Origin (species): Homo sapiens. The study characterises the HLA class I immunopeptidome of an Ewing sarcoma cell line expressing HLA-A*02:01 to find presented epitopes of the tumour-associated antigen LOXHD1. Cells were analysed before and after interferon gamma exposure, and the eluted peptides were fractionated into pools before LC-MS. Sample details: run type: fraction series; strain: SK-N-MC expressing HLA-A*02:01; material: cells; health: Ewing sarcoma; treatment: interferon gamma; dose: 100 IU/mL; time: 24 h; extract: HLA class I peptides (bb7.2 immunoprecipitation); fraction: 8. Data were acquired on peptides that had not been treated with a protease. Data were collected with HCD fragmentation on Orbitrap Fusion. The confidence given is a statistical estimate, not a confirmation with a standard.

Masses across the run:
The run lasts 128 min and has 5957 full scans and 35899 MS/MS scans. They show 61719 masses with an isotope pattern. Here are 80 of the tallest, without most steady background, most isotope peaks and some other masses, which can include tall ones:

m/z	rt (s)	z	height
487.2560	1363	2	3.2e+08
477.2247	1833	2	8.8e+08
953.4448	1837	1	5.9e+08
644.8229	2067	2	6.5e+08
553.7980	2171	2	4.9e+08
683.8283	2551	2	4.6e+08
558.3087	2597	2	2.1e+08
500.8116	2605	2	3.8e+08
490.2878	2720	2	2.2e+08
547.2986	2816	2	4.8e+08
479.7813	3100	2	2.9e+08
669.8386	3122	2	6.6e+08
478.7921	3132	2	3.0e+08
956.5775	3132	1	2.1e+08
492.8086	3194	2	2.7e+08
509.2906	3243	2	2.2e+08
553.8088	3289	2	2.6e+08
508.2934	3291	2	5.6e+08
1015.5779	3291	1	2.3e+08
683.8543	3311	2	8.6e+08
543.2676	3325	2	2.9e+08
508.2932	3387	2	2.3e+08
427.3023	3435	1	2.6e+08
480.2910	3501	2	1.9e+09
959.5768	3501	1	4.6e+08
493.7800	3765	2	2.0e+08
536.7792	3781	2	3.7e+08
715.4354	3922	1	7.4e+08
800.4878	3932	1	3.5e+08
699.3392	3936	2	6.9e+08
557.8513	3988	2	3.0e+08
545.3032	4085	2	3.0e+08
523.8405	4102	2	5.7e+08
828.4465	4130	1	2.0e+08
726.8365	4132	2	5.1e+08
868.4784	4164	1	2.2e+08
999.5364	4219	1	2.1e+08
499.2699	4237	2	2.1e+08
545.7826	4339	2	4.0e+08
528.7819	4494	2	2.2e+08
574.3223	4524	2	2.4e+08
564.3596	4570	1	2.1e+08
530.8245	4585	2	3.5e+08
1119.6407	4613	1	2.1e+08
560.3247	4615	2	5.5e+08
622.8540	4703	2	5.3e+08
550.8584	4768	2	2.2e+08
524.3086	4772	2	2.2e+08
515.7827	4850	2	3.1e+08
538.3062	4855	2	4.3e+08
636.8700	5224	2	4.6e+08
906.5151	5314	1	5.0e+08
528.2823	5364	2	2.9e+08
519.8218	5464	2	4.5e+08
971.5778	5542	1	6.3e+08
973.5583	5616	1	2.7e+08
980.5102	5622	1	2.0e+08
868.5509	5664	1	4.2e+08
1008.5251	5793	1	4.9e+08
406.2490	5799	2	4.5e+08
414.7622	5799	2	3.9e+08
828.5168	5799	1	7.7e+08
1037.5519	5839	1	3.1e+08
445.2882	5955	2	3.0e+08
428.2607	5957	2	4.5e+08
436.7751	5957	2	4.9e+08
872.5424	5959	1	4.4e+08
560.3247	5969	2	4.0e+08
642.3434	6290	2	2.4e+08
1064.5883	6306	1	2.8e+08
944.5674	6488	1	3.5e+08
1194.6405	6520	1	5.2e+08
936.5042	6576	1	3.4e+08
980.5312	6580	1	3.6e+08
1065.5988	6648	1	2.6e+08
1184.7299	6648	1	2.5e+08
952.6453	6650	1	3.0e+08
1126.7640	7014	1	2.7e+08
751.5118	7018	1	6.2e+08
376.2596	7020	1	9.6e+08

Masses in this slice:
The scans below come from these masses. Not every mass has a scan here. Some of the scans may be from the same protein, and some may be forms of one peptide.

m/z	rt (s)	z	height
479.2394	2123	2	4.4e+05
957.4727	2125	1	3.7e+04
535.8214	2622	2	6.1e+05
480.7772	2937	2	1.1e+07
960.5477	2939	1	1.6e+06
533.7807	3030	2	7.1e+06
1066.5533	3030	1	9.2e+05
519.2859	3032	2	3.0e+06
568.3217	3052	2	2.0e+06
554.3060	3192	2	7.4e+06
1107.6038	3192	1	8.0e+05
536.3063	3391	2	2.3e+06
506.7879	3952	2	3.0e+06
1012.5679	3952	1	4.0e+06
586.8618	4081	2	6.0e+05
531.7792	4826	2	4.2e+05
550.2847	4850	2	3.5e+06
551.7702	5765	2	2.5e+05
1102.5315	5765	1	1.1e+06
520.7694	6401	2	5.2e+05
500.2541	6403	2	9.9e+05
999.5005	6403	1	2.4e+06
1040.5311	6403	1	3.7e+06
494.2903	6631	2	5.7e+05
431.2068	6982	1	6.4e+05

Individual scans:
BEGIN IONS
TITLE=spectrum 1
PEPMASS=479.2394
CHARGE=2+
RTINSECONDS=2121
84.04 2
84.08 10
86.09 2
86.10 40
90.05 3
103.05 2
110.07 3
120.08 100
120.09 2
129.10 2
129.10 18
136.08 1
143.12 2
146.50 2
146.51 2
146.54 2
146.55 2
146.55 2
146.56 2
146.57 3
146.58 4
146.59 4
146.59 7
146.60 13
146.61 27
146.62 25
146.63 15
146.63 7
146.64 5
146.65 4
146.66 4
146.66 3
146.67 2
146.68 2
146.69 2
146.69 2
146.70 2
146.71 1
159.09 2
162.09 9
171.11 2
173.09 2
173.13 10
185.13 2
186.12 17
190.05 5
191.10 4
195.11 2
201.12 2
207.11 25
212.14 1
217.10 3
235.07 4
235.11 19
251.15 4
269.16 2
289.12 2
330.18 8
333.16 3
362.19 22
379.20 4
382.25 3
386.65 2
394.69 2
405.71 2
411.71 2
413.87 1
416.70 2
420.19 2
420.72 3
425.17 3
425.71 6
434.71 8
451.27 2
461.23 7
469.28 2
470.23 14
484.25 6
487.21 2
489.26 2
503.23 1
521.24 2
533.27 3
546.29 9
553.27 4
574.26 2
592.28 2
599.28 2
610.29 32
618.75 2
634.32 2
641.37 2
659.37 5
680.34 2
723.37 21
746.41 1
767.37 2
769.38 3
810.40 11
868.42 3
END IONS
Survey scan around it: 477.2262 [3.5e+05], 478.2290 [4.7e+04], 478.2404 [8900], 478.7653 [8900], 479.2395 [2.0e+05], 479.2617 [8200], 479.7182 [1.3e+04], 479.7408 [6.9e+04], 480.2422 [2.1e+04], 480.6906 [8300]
Call: FSIGKM[+15.9949]STA
Assignment confidence: very strong, 99%
Matched peaks: 90.05: y1 | 191.10: y2 | 425.17: y4 | 553.27: y5 | 610.29: y6 | 723.37: y7 | 362.19: y7²⁺ | 810.40: y8 | 405.71: y8²⁺ | 235.11: b2 | 680.34: b6 | 767.37: b7 | 868.42: b8 | 434.71: b8²⁺ | 173.09: y2-H2O | 489.26: y5-CH4SO | 546.29: y6-CH4SO | 592.28: y6-H2O | 659.37: y7-CH4SO | 746.41: y8-CH4SO | 217.10: b2-H2O | 330.18: b3-H2O | 425.71: b8-H2O²⁺ | 207.11: a2 | 470.23: parent-H2O²⁺ | 143.12: int(IG-CO) | 171.11: int(IG) | 173.13: int(SI-CO) | 186.12: int(GK) | 201.12: int(SI) | 235.07: int(M[+15.9949]S) | 333.16: int(GKM[+15.9949]) | 420.19: int(GKM[+15.9949]S) | 84.08: immonium K-NH3 | 86.10: immonium L/I | 120.08: immonium F

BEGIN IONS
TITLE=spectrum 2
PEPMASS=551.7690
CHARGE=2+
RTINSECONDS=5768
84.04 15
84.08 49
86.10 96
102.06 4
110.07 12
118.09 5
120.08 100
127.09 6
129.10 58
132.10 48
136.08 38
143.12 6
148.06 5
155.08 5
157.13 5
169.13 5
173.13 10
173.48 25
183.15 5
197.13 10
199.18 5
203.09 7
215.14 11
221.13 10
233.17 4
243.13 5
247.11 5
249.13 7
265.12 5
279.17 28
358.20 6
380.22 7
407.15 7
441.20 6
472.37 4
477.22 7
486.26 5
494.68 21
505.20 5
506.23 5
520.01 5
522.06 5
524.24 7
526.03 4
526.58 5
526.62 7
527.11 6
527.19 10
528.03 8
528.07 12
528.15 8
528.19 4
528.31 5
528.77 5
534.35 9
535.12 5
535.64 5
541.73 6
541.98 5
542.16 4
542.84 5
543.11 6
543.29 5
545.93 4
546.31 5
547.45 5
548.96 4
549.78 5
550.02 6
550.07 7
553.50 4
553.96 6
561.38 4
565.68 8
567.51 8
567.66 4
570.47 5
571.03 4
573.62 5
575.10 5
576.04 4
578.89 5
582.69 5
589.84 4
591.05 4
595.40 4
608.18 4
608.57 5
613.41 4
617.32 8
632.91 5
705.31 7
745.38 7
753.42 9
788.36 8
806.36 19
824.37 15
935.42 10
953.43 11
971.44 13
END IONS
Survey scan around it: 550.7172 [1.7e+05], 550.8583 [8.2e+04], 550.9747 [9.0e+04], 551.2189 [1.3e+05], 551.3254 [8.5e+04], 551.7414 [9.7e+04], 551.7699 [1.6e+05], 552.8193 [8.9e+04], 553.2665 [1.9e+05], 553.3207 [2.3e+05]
Call: ELDTTYTFL
Assignment confidence: very strong, 99%
Matched peaks: 132.10: y1 | 279.17: y2 | 380.22: y3 | 543.29: y4 | 745.38: y6 | 243.13: b2 | 824.37: b7 | 971.44: b8 | 441.20: b4-H2O | 705.31: b6-H2O | 806.36: b7-H2O | 953.43: b8-H2O | 102.06: a1 | 215.14: a2 | 84.04: immonium E-H2O | 86.10: immonium L/I | 120.08: immonium F | 136.08: immonium Y

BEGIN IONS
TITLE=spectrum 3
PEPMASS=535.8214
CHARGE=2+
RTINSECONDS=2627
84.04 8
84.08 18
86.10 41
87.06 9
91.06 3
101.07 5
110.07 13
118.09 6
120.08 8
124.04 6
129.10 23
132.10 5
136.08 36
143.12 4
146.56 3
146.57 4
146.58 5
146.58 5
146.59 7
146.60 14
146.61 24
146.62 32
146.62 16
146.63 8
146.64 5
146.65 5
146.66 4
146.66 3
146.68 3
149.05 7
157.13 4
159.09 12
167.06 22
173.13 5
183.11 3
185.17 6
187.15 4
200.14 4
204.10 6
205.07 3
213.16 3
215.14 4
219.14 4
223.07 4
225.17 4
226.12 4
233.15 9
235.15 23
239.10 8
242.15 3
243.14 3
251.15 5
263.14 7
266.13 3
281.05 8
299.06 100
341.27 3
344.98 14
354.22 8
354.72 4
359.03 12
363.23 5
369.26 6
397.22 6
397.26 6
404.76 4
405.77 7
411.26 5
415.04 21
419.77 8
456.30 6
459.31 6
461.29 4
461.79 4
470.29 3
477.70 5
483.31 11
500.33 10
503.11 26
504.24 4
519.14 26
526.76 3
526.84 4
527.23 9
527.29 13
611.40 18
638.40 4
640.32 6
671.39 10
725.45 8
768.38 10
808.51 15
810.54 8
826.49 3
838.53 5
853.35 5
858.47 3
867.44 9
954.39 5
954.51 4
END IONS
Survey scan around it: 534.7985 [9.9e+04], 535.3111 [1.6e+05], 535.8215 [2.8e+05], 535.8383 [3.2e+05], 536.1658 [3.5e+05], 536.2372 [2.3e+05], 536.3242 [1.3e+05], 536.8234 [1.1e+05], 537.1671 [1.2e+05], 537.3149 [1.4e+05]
Call: YVAVKIHQL
Assignment confidence: moderate, 80%
Matched peaks: 132.10: y1 | 397.22: y3 | 638.40: y5 | 808.51: y7 | 404.76: y7²⁺ | 263.14: b2 | 242.15: y2-H2O | 243.14: y2-NH3 | 235.15: a2 | 84.04: immonium Q-NH3 | 84.08: immonium K-NH3 | 86.10: immonium L/I | 101.07: immonium Q | 110.07: immonium H | 136.08: immonium Y

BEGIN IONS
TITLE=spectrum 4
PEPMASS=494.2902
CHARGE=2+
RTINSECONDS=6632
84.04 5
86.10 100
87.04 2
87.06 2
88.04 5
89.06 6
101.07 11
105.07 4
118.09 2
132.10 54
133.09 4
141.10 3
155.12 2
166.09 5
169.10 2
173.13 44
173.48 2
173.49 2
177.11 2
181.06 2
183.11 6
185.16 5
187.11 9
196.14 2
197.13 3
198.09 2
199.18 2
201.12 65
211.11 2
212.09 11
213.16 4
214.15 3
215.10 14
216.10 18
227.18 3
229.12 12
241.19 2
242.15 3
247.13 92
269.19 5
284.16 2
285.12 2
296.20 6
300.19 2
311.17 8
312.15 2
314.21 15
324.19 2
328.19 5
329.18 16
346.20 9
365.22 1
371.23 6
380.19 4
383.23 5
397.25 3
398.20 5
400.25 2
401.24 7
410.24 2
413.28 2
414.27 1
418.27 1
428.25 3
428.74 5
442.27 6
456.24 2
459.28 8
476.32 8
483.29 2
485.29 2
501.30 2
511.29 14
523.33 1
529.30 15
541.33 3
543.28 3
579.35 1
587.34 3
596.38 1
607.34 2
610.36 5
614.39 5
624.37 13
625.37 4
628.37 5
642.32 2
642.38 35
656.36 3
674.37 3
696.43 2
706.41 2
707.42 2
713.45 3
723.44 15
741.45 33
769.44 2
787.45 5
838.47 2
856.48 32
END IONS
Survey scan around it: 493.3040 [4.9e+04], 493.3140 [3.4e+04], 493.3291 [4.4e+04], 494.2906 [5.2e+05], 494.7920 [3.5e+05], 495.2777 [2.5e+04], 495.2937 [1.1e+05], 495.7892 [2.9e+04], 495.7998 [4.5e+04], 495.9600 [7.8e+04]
Call: SLLSQIVDL
Assignment confidence: very strong, 99%
Matched peaks: 132.10: y1 | 247.13: y2 | 346.20: y3 | 459.28: y4 | 587.34: y5 | 674.37: y6 | 787.45: y7 | 201.12: b2 | 314.21: b3 | 401.24: b4 | 529.30: b5 | 642.38: b6 | 741.45: b7 | 856.48: b8 | 229.12: y2-H2O | 328.19: y3-H2O | 656.36: y6-H2O | 769.44: y7-H2O | 183.11: b2-H2O | 296.20: b3-H2O | 383.23: b4-H2O | 511.29: b5-H2O | 624.37: b6-H2O | 723.44: b7-H2O | 838.47: b8-H2O | 173.13: a2 | 501.30: a5 | 614.39: a6 | 713.45: a7 | 485.29: parent-H2O²⁺ | 185.16: int(IV-CO) | 187.11: int(VD-CO) | 198.09: int(SQ-H2O) | 199.18: int(LL-CO) | 213.16: int(IV) | 214.15: int(QI-CO) | 215.10: int(VD) | 216.10: int(SQ) | 227.18: int(LL) | 242.15: int(QI) | 311.17: int(LSQ-H2O) | 329.18: int(LSQ) | 428.25: int(SQIV) | 442.27: int(LLSQ) | 456.24: int(QIVD) | 84.04: immonium Q-NH3 | 86.10: immonium L/I | 88.04: immonium D | 101.07: immonium Q

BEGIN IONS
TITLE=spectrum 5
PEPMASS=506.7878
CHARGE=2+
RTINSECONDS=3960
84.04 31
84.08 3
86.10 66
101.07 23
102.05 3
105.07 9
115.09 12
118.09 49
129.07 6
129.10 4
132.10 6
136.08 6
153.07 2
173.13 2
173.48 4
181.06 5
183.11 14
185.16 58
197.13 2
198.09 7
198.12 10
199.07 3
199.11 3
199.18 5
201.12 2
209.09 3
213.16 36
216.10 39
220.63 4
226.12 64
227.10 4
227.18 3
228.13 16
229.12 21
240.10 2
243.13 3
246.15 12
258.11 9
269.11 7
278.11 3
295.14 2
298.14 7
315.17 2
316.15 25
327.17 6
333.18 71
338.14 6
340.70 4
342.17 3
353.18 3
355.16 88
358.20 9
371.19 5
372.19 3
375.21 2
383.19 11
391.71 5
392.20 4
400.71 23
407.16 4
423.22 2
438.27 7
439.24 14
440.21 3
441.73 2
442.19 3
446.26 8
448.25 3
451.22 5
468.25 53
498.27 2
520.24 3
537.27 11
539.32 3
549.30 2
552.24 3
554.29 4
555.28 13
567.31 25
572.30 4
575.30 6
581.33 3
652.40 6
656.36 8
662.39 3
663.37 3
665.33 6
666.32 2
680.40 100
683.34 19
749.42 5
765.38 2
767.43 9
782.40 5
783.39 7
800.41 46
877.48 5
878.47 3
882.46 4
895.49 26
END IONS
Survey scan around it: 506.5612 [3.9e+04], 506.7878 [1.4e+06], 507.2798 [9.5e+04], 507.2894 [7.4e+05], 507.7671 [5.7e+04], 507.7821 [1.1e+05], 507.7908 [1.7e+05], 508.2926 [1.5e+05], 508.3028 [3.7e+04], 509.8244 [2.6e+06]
Call: VLPQEISQV
Assignment confidence: very strong, 99%
Matched peaks: 118.09: y1 | 246.15: y2 | 333.18: y3 | 446.26: y4 | 575.30: y5 | 800.41: y7 | 213.16: b2 | 438.27: b4 | 567.31: b5 | 680.40: b6 | 767.43: b7 | 895.49: b8 | 228.13: y2-H2O | 229.12: y2-NH3 | 315.17: y3-H2O | 316.15: y3-NH3 | 782.40: y7-H2O | 783.39: y7-NH3 | 549.30: b5-H2O | 662.39: b6-H2O | 663.37: b6-NH3 | 749.42: b7-H2O | 877.48: b8-H2O | 878.47: b8-NH3 | 185.16: a2 | 539.32: a5 | 652.40: a6 | 498.27: parent-NH3²⁺ | 173.13: int(IS-CO) | 183.11: int(IS-H2O) | 198.09: int(SQ-H2O) | 198.12: int(PQ-CO) | 201.12: int(IS) | 216.10: int(SQ) | 226.12: int(PQ) | 240.10: int(QE-H2O) | 243.13: int(EI) | 258.11: int(QE) | 353.18: int(QEI-H2O) | 355.16: int(PQE) | 371.19: int(QEI) | 468.25: int(LPQE) | 555.28: int(PQEIS) | 683.34: int(PQEISQ) | 84.04: immonium E-H2O | 86.10: immonium L/I | 101.07: immonium Q | 102.05: immonium E

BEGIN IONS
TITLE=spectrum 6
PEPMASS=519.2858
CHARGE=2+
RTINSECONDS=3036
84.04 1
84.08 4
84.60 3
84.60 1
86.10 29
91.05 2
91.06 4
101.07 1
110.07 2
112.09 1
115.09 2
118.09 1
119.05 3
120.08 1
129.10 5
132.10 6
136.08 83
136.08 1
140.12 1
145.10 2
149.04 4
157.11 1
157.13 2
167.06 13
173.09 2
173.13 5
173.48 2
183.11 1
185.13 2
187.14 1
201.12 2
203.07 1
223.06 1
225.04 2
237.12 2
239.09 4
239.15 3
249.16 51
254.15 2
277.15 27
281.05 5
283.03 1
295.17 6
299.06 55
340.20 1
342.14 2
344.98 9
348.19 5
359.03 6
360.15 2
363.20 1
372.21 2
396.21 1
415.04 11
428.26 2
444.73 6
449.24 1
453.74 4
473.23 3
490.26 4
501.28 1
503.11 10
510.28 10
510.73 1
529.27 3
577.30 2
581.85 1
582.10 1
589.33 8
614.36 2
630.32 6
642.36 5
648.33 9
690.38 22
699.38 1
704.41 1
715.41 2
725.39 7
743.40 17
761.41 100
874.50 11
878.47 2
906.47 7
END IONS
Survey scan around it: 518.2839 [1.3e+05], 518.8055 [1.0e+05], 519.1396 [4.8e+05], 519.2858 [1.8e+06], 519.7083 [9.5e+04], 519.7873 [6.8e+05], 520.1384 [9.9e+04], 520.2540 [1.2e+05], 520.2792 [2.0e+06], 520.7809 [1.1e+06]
Call: YLATVRSDL
Assignment confidence: very strong, 99%
Matched peaks: 132.10: y1 | 490.26: y4 | 589.33: y5 | 295.17: y5²⁺ | 690.38: y6 | 761.41: y7 | 874.50: y8 | 277.15: b2 | 348.19: b3 | 449.24: b4 | 704.41: b6 | 906.47: b8 | 453.74: b8²⁺ | 473.23: y4-NH3 | 237.12: y4-NH3²⁺ | 743.40: y7-H2O | 372.21: y7-H2O²⁺ | 444.73: b8-H2O²⁺ | 249.16: a2 | 878.47: a8 | 510.28: parent-H2O²⁺ | 145.10: int(AT-CO) | 157.13: int(LA-CO) | 173.09: int(AT) | 173.13: int(TV-CO) | 183.11: int(TV-H2O) | 185.13: int(LA) | 201.12: int(TV) | 203.07: int(SD) | 428.26: int(ATVR) | 86.10: immonium L/I | 112.09: immonium R-NH3 | 136.08: immonium Y

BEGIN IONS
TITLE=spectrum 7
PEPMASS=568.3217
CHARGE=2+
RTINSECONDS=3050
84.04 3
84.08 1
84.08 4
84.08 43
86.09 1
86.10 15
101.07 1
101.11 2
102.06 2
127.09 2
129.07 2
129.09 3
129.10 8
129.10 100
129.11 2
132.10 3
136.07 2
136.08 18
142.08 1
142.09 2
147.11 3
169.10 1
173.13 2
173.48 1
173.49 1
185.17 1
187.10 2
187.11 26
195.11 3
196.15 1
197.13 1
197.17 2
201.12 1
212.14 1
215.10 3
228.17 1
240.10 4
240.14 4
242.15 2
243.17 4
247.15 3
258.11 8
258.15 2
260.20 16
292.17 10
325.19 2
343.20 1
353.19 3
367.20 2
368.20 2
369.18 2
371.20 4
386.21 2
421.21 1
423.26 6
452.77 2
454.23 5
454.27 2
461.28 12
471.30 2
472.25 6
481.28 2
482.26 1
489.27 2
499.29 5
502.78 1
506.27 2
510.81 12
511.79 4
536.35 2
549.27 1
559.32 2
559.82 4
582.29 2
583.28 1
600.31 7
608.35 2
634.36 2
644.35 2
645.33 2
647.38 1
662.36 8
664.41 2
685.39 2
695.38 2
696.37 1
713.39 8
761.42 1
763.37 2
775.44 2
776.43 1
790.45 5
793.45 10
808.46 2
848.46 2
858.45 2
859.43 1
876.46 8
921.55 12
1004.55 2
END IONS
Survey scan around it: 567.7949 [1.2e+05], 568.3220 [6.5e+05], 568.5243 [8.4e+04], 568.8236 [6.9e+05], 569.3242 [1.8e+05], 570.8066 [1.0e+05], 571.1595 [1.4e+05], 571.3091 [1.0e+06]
Call: DVKEQIYKL
Assignment confidence: very strong, 99%
Matched peaks: 132.10: y1 | 260.20: y2 | 423.26: y3 | 536.35: y4 | 664.41: y5 | 793.45: y6 | 921.55: y7 | 461.28: y7²⁺ | 510.81: y8²⁺ | 215.10: b2 | 343.20: b3 | 472.25: b4 | 600.31: b5 | 713.39: b6 | 876.46: b7 | 1004.55: b8 | 502.78: b8²⁺ | 243.17: y2-NH3 | 647.38: y5-NH3 | 775.44: y6-H2O | 776.43: y6-NH3 | 452.77: y7-NH3²⁺ | 325.19: b3-H2O | 454.23: b4-H2O | 582.29: b5-H2O | 583.28: b5-NH3 | 695.38: b6-H2O | 858.45: b7-H2O | 859.43: b7-NH3 | 187.11: a2 | 685.39: a6 | 848.46: a7 | 559.32: parent-H2O²⁺ | 559.82: parent-NH3²⁺ | 228.17: int(VK) | 240.10: int(EQ-H2O) | 240.14: int(KE-H2O) | 242.15: int(QI) | 258.11: int(EQ) | 258.15: int(KE) | 292.17: int(YK) | 353.19: int(EQI-H2O) | 368.20: int(KEQ-H2O) | 371.20: int(EQI) | 386.21: int(KEQ) | 499.29: int(KEQI) | 84.04: immonium E-H2O | 84.08: immonium K-NH3 | 86.10: immonium L/I | 101.07: immonium Q | 101.11: immonium K | 102.06: immonium E | 136.08: immonium Y

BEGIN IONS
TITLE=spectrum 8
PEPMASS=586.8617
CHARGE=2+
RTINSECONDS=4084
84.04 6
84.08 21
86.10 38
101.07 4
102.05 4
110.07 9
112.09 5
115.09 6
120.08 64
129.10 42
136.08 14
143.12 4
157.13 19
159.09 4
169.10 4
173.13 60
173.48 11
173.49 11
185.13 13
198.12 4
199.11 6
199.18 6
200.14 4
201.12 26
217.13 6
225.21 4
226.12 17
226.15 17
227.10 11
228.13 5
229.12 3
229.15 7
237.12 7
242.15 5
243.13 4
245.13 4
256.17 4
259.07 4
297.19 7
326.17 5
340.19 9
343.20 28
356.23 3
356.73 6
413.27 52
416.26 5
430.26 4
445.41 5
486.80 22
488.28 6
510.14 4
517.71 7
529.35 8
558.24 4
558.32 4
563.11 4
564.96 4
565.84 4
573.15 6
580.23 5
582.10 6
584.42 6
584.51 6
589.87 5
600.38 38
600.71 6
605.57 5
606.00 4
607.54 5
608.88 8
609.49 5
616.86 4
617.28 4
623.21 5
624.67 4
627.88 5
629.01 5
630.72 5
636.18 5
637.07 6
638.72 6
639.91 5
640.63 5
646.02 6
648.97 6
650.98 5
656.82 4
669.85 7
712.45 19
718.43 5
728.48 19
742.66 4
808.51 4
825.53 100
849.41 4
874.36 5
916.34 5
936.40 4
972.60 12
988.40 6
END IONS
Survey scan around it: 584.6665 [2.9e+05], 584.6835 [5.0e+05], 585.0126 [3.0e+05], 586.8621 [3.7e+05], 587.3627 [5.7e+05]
Call: SLFPKALQRL
Assignment confidence: very strong, 99%
Matched peaks: 416.26: y3 | 529.35: y4 | 600.38: y5 | 728.48: y6 | 825.53: y7 | 413.27: y7²⁺ | 972.60: y8 | 486.80: y8²⁺ | 201.12: b2 | 356.23: y6-NH3²⁺ | 808.51: y7-NH3 | 173.13: a2 | 157.13: int(AL-CO) | 185.13: int(AL) | 200.14: int(KA) | 217.13: int(FP-CO) | 226.15: int(PK) | 242.15: int(LQ) | 245.13: int(FP) | 297.19: int(PKA) | 84.04: immonium Q-NH3 | 84.08: immonium K-NH3 | 86.10: immonium L/I | 101.07: immonium Q | 112.09: immonium R-NH3 | 120.08: immonium F

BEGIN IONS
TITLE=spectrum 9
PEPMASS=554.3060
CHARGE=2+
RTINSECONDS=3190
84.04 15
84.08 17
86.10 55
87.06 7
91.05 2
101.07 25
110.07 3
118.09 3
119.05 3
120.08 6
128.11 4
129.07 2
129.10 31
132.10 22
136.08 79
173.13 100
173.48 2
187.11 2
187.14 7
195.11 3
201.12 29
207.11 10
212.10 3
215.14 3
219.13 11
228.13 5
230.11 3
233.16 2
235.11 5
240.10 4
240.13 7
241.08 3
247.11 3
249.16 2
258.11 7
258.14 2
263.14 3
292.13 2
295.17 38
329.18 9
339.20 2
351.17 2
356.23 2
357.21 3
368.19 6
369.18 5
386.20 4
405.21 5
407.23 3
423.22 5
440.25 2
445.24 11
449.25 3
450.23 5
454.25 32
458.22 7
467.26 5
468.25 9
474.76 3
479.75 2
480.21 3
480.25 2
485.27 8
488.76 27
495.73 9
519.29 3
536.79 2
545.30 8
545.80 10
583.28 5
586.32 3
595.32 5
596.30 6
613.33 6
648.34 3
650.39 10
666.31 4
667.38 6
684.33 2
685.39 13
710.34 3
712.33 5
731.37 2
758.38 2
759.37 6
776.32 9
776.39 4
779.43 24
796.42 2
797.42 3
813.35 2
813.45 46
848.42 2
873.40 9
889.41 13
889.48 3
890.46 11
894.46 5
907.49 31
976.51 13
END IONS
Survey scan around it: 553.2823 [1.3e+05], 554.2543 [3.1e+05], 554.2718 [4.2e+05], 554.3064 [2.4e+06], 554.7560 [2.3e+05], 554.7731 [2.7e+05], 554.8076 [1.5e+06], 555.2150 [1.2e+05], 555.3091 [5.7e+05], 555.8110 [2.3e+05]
Call: SLQEKVQYL
Assignment confidence: very strong, 99%
Matched peaks: 132.10: y1 | 295.17: y2 | 423.22: y3 | 650.39: y5 | 779.43: y6 | 907.49: y7 | 454.25: y7²⁺ | 201.12: b2 | 329.18: b3 | 458.22: b4 | 586.32: b5 | 685.39: b6 | 813.45: b7 | 407.23: b7²⁺ | 976.51: b8 | 488.76: b8²⁺ | 405.21: y3-H2O | 889.48: y7-H2O | 890.46: y7-NH3 | 445.24: y7-H2O²⁺ | 667.38: b6-H2O | 796.42: b7-NH3 | 479.75: b8-H2O²⁺ | 480.25: b8-NH3²⁺ | 173.13: a2 | 545.30: parent-H2O²⁺ | 545.80: parent-NH3²⁺ | 228.13: int(VQ) | 230.11: int(QE-CO) | 240.10: int(QE-H2O) | 240.13: int(EK-H2O) | 258.11: int(QE) | 258.14: int(EK) | 292.13: int(QY) | 339.20: int(EKV-H2O) | 356.23: int(KVQ) | 357.21: int(EKV) | 368.19: int(QEK-H2O) | 386.20: int(QEK) | 485.27: int(QEKV) | 519.29: int(KVQY) | 84.04: immonium E-H2O | 84.08: immonium K-NH3 | 86.10: immonium L/I | 101.07: immonium Q | 136.08: immonium Y

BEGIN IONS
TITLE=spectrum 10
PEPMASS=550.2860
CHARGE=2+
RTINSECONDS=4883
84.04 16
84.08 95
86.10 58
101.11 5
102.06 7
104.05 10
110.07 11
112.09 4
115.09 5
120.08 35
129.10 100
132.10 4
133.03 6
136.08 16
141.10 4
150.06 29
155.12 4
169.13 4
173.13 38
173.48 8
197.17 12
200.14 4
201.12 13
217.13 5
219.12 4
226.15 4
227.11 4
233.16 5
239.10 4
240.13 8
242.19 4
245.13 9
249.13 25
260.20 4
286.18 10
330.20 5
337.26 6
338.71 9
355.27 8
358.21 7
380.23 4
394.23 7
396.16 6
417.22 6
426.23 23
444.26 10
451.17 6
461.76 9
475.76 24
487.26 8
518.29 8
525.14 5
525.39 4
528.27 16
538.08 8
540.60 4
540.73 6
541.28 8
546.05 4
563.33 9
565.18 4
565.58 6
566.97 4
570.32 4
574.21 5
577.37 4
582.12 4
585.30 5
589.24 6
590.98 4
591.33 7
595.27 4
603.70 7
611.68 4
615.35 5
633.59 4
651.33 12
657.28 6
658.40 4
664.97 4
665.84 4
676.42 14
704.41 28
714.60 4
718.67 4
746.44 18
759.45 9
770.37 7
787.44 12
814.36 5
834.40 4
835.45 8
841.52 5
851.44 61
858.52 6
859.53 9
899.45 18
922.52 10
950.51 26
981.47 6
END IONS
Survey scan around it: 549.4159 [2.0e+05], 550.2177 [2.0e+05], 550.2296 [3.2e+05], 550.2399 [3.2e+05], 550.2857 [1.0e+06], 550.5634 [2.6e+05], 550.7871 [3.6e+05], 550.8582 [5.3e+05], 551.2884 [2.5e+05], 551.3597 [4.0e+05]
Call: SLSRFLM[+15.9949]VM
Assignment confidence: very strong, 99%
Matched peaks: 150.06: y1 | 249.13: y2 | 396.16: y3 | 899.45: y7 | 201.12: b2 | 444.26: b4 | 591.33: b5 | 704.41: b6 | 851.44: b7 | 426.23: b7²⁺ | 950.51: b8 | 475.76: b8²⁺ | 835.45: y7-CH4SO | 787.44: b7-CH4SO | 417.22: b7-H2O²⁺ | 173.13: a2 | 563.33: a5 | 676.42: a6 | 922.52: a8 | 518.29: parent-CH4SO²⁺ | 541.28: parent-H2O²⁺ | 86.10: immonium L/I | 104.05: immonium M | 112.09: immonium R-NH3 | 120.08: immonium F
Probable co-eluting peptide: KLIPFLEKL (2+, m/z 550.86): 132.10: y1 | 242.19: b2 | 260.20: y2 | 355.27: b3 | 746.44: y6 | 841.52: b7 | 859.53: y7

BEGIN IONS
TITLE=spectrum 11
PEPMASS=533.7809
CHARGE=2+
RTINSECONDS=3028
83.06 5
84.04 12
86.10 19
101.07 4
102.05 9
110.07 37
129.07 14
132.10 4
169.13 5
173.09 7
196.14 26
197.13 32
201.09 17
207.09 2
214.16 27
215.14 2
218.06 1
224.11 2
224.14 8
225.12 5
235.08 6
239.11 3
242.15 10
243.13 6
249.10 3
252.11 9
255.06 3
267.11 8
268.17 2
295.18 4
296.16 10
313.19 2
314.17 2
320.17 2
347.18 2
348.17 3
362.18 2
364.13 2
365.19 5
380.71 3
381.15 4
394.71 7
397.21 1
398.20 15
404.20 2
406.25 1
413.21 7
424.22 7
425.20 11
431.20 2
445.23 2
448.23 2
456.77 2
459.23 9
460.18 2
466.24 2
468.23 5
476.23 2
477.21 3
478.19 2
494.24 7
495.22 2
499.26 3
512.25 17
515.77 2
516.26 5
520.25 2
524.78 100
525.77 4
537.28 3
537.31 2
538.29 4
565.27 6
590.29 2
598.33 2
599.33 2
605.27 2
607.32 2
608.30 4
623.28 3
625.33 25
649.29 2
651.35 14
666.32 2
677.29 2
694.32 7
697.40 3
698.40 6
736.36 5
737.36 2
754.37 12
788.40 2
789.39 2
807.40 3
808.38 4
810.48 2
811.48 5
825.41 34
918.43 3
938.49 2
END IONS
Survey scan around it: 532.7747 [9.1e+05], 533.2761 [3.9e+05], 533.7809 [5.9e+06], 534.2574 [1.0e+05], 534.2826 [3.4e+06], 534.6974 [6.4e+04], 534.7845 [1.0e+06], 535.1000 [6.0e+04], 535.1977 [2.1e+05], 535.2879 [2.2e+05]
Call: QIAELNHEL
Assignment confidence: very strong, 99%
Matched peaks: 132.10: y1 | 398.20: y3 | 512.25: y4 | 625.33: y5 | 754.37: y6 | 825.41: y7 | 413.21: y7²⁺ | 938.49: y8 | 242.15: b2 | 313.19: b3 | 468.23: b8²⁺ | 243.13: y2-H2O | 494.24: y4-H2O | 495.22: y4-NH3 | 607.32: y5-H2O | 608.30: y5-NH3 | 736.36: y6-H2O | 807.40: y7-H2O | 808.38: y7-NH3 | 404.20: y7-H2O²⁺ | 224.14: b2-H2O | 225.12: b2-NH3 | 295.18: b3-H2O | 296.16: b3-NH3 | 424.22: b4-H2O | 425.20: b4-NH3 | 537.31: b5-H2O | 538.29: b5-NH3 | 651.35: b6-H2O | 788.40: b7-H2O | 789.39: b7-NH3 | 394.71: b7-H2O²⁺ | 918.43: b8-NH3 | 459.23: b8-H2O²⁺ | 101.07: a1 | 214.16: a2 | 524.78: parent-H2O²⁺ | 173.09: int(AE-CO) | 201.09: int(AE) | 224.11: int(NH-CO) | 239.11: int(HE-CO) | 249.10: int(HE-H2O) | 252.11: int(NH) | 267.11: int(HE) | 314.17: int(IAE) | 365.19: int(LNH) | 381.15: int(NHE) | 84.04: immonium E-H2O | 86.10: immonium L/I | 102.05: immonium E | 110.07: immonium H

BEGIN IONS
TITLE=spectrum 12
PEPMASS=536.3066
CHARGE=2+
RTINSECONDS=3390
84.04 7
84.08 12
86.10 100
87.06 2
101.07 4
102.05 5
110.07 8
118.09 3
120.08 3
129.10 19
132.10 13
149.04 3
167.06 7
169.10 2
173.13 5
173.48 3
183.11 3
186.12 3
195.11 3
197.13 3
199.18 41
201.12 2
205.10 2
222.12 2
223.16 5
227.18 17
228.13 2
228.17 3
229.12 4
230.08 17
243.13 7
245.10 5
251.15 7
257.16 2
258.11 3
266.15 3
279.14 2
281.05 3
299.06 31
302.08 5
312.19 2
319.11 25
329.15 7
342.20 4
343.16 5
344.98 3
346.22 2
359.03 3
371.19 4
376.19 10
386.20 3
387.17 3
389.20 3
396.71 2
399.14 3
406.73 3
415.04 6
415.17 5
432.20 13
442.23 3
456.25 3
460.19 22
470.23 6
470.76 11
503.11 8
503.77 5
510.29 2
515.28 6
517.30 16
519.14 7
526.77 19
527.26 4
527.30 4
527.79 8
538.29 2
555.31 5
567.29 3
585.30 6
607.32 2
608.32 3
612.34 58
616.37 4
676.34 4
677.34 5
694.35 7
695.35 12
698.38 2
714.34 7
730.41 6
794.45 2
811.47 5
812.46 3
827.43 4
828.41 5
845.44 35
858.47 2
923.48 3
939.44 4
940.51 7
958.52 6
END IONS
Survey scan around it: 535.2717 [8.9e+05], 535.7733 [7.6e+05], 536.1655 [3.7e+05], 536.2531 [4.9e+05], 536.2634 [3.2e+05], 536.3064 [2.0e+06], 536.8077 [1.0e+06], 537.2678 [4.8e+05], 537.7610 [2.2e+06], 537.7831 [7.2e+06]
Call: LLDNVKQEL
Assignment confidence: very strong, 99%
Matched peaks: 132.10: y1 | 389.20: y3 | 517.30: y4 | 616.37: y5 | 730.41: y6 | 845.44: y7 | 958.52: y8 | 227.18: b2 | 342.20: b3 | 456.25: b4 | 555.31: b5 | 811.47: b7 | 940.51: b8 | 470.76: b8²⁺ | 243.13: y2-H2O | 371.19: y3-H2O | 827.43: y7-H2O | 828.41: y7-NH3 | 538.29: b5-NH3 | 794.45: b7-NH3 | 923.48: b8-NH3 | 199.18: a2 | 527.30: parent-H2O²⁺ | 527.79: parent-NH3²⁺ | 329.15: int(DNV) | 343.16: int(LDN) | 386.20: int(KQE) | 442.23: int(LDNV) | 84.04: immonium E-H2O | 84.08: immonium K-NH3 | 86.10: immonium L/I | 87.06: immonium N | 101.07: immonium Q | 102.05: immonium E

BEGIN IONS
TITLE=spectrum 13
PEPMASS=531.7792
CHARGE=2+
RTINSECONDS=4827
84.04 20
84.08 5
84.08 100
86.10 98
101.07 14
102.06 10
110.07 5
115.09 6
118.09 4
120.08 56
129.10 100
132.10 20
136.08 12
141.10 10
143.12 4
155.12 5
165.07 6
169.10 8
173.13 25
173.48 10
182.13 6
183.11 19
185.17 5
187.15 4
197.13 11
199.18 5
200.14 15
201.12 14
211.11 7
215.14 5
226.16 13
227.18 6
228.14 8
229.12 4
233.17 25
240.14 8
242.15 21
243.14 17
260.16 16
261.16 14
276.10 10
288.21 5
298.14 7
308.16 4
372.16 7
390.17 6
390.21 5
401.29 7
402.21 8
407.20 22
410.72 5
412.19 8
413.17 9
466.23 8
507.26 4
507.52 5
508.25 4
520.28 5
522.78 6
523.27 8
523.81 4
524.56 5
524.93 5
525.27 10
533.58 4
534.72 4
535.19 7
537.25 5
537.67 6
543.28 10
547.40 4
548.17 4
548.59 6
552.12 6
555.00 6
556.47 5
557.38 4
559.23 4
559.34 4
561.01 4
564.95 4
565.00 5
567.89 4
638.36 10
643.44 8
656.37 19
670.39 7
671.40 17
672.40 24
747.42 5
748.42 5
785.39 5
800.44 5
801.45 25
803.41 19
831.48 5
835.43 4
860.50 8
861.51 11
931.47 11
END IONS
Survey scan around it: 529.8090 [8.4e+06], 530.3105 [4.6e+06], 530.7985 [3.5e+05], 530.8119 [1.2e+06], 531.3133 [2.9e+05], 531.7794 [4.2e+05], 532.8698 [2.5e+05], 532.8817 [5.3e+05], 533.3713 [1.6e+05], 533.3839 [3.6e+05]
Call: QVDSLIM[+15.9949]QI
Assignment confidence: very strong, 99%
Matched peaks: 132.10: y1 | 260.16: y2 | 407.20: y3 | 520.28: y4 | 835.43: y7 | 228.14: b2 | 543.28: b5 | 656.37: b6 | 803.41: b7 | 931.47: b8 | 242.15: y2-H2O | 243.14: y2-NH3 | 390.17: y3-NH3 | 211.11: b2-NH3 | 412.19: b4-H2O | 413.17: b4-NH3 | 525.27: b5-H2O | 638.36: b6-H2O | 785.39: b7-H2O | 101.07: a1 | 200.14: a2 | 522.78: parent-H2O²⁺ | 523.27: parent-NH3²⁺ | 84.04: immonium Q-NH3 | 86.10: immonium L/I

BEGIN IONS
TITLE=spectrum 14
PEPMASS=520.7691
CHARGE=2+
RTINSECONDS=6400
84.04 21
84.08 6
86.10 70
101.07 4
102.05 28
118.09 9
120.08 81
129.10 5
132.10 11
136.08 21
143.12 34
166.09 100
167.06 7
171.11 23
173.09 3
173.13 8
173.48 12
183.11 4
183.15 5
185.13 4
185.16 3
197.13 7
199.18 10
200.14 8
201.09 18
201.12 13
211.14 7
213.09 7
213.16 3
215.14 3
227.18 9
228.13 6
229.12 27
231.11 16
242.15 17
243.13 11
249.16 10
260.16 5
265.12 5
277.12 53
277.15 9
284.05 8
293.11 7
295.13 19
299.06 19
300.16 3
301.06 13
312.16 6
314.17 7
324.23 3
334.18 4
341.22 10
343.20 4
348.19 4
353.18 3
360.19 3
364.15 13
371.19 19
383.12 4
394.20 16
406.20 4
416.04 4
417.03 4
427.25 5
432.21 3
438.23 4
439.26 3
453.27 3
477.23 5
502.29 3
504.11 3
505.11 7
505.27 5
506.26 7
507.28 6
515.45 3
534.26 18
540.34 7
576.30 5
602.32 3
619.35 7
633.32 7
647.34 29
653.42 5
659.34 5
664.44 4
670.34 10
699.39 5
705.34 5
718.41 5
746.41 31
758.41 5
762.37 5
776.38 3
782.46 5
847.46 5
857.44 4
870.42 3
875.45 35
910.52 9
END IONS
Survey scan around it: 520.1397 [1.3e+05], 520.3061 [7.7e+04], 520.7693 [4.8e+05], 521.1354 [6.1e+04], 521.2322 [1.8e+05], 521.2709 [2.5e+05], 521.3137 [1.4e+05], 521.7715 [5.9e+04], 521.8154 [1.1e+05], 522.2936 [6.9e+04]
Call: GLAEYIVEF
Assignment confidence: very strong, 99%
Matched peaks: 166.09: y1 | 295.13: y2 | 394.20: y3 | 507.28: y4 | 670.34: y5 | 870.42: y7 | 171.11: b2 | 242.15: b3 | 371.19: b4 | 534.26: b5 | 647.34: b6 | 746.41: b7 | 875.45: b8 | 277.12: y2-H2O | 353.18: b4-H2O | 857.44: b8-H2O | 143.12: a2 | 343.20: a4 | 506.26: a5 | 619.35: a6 | 718.41: a7 | 847.46: a8 | 173.09: int(AE-CO) | 185.13: int(LA) | 185.16: int(IV-CO) | 201.09: int(AE) | 201.12: int(VE-CO) | 213.16: int(IV) | 229.12: int(VE) | 249.16: int(YI-CO) | 265.12: int(EY-CO) | 277.15: int(YI) | 293.11: int(EY) | 314.17: int(LAE) | 364.15: int(AEY) | 406.20: int(EYI) | 477.23: int(LAEY) | 505.27: int(EYIV) | 84.04: immonium E-H2O | 86.10: immonium L/I | 102.05: immonium E | 120.08: immonium F | 136.08: immonium Y
Probable co-eluting peptide: ILLAELEQL (2+, m/z 521.31): 132.10: y1 | 227.18: b2 | 260.16: y2 | 502.29: y4 | 540.34: b5 | 653.42: b6 | 782.46: b7 | 910.52: b8

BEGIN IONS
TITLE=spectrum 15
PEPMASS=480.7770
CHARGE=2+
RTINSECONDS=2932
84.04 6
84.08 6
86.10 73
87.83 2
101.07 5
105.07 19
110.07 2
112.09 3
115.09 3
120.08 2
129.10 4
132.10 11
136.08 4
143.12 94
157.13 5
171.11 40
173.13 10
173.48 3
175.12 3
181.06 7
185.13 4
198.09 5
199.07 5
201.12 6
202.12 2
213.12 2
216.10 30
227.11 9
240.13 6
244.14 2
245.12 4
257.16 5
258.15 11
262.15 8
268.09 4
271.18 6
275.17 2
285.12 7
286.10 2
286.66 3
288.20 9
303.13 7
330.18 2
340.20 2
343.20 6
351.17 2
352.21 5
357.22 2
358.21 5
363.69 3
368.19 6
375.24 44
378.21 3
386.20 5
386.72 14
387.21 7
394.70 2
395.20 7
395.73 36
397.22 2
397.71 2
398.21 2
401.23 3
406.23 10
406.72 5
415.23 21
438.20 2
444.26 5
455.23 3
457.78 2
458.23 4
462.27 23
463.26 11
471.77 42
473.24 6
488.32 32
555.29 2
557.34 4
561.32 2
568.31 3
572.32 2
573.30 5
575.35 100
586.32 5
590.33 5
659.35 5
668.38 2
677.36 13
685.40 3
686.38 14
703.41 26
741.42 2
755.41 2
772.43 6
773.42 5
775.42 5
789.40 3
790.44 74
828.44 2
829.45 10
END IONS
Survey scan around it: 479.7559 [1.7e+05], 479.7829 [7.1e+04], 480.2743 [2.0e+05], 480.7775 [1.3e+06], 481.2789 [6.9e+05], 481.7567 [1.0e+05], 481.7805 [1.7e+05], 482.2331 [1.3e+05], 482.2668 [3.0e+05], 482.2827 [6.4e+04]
Call: GLSQSISRI
Assignment confidence: very strong, 99%
Matched peaks: 132.10: y1 | 288.20: y2 | 375.24: y3 | 488.32: y4 | 575.35: y5 | 703.41: y6 | 352.21: y6²⁺ | 790.44: y7 | 395.73: y7²⁺ | 171.11: b2 | 258.15: b3 | 386.20: b4 | 473.24: b5 | 586.32: b6 | 829.45: b8 | 415.23: b8²⁺ | 271.18: y2-NH3 | 357.22: y3-H2O | 358.21: y3-NH3 | 557.34: y5-H2O | 685.40: y6-H2O | 686.38: y6-NH3 | 343.20: y6-H2O²⁺ | 772.43: y7-H2O | 773.42: y7-NH3 | 386.72: y7-H2O²⁺ | 387.21: y7-NH3²⁺ | 240.13: b3-H2O | 368.19: b4-H2O | 455.23: b5-H2O | 568.31: b6-H2O | 406.23: b8-H2O²⁺ | 143.12: a2 | 471.77: parent-H2O²⁺ | 173.13: int(LS-CO) | 198.09: int(SQ-H2O) | 201.12: int(LS) | 216.10: int(SQ) | 244.14: int(SR) | 285.12: int(SQS-H2O) | 303.13: int(SQS) | 444.26: int(SISR) | 84.04: immonium Q-NH3 | 86.10: immonium L/I | 101.07: immonium Q | 112.09: immonium R-NH3

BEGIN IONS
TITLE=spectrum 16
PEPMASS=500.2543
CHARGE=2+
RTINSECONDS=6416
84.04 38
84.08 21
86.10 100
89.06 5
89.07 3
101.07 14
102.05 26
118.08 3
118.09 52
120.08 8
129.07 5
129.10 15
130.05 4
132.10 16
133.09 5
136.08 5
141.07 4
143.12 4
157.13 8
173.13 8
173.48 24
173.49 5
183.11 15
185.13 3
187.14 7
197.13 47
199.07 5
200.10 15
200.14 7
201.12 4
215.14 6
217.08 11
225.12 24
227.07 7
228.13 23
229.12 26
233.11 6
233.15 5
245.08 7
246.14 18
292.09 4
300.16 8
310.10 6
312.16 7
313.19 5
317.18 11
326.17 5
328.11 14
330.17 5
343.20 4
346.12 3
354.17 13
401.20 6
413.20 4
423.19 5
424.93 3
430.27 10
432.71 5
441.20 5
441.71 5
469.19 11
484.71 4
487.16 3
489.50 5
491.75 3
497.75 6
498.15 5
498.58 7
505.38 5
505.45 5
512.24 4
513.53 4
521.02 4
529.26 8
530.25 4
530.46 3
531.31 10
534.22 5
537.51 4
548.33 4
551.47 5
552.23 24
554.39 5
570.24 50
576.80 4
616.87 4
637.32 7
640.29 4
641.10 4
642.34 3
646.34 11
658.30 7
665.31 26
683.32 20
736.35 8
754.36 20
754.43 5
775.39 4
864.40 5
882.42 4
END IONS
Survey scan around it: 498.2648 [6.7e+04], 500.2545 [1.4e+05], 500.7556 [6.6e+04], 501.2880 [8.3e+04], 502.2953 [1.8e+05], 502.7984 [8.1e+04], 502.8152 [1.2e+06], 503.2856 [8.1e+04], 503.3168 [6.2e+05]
Call: [-17.0265]-QLEDTLAQV
Assignment confidence: very strong, 99%
Matched peaks: 118.09: y1 | 246.14: y2 | 317.18: y3 | 430.27: y4 | 531.31: y5 | 646.34: y6 | 775.39: y7 | 225.12: b2 | 354.17: b3 | 469.19: b4 | 570.24: b5 | 683.32: b6 | 754.36: b7 | 882.42: b8 | 228.13: y2-H2O | 229.12: y2-NH3 | 300.16: y3-NH3 | 552.23: b5-H2O | 665.31: b6-H2O | 736.35: b7-H2O | 864.40: b8-H2O | 84.04: a1 | 197.13: a2 | 326.17: a3 | 441.20: a4 | 157.13: int(LA-CO) | 185.13: int(LA) | 187.14: int(TL-CO) | 199.07: int(DT-H2O) | 200.10: int(AQ) | 215.14: int(TL) | 217.08: int(DT) | 227.07: int(ED-H2O) | 245.08: int(ED) | 312.16: int(DTL-H2O) | 313.19: int(LAQ) | 328.11: int(EDT-H2O) | 330.17: int(DTL) | 346.12: int(EDT) | 401.20: int(DTLA) | 86.10: immonium L/I | 101.07: immonium Q | 102.05: immonium E

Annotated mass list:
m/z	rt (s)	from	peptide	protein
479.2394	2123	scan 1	FSIGKM[+15.9949]STA	U2SURP
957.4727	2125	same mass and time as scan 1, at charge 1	FSIGKM[+15.9949]STA	U2SURP
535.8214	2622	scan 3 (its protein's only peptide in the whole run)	YVAVKIHQL (uncertain)	TLK2, if the peptide is right (rests on one peptide)
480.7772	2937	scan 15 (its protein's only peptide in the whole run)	GLSQSISRI	SCAF1 (rests on one peptide)
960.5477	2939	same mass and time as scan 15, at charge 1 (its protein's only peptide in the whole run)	GLSQSISRI	SCAF1 (rests on one peptide)
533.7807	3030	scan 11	QIAELNHEL	EVI5
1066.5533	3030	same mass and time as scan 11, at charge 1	QIAELNHEL	EVI5
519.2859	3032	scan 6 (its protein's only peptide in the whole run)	YLATVRSDL	YIF1A (rests on one peptide)
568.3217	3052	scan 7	DVKEQIYKL	RPS13
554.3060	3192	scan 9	SLQEKVQYL	EVI5
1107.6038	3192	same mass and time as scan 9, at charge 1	SLQEKVQYL	EVI5
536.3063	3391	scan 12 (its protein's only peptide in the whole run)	LLDNVKQEL	TIMM44 (rests on one peptide)
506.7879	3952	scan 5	VLPQEISQV	XRN1
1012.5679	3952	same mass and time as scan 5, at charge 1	VLPQEISQV	XRN1
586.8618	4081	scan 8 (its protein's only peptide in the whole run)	SLFPKALQRL	ADCY6 (rests on one peptide)
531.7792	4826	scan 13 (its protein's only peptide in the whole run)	QVDSLIM[+15.9949]QI	CHMP1A (rests on one peptide)
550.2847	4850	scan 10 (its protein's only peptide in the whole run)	SLSRFLM[+15.9949]VM	HERPUD1 (rests on one peptide)
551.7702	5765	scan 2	ELDTTYTFL	CCDC171
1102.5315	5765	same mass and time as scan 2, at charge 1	ELDTTYTFL	CCDC171
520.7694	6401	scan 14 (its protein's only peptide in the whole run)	GLAEYIVEF	MLH1 (rests on one peptide)
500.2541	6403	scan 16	[-17.0265]-QLEDTLAQV	RNF40 (or a close relative)
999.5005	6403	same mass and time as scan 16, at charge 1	[-17.0265]-QLEDTLAQV	RNF40 (or a close relative)
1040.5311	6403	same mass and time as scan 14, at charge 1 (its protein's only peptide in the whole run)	GLAEYIVEF	MLH1 (rests on one peptide)
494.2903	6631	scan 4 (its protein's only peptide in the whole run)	SLLSQIVDL	TRAK2 (rests on one peptide)
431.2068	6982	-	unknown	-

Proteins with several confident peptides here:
- Scans 9 and 11: 2 peptides of Ecotropic viral integration site 5 protein homolog (EVI5, O60447). These scans cover residues 610-618 and 699-707 of its 810 residues.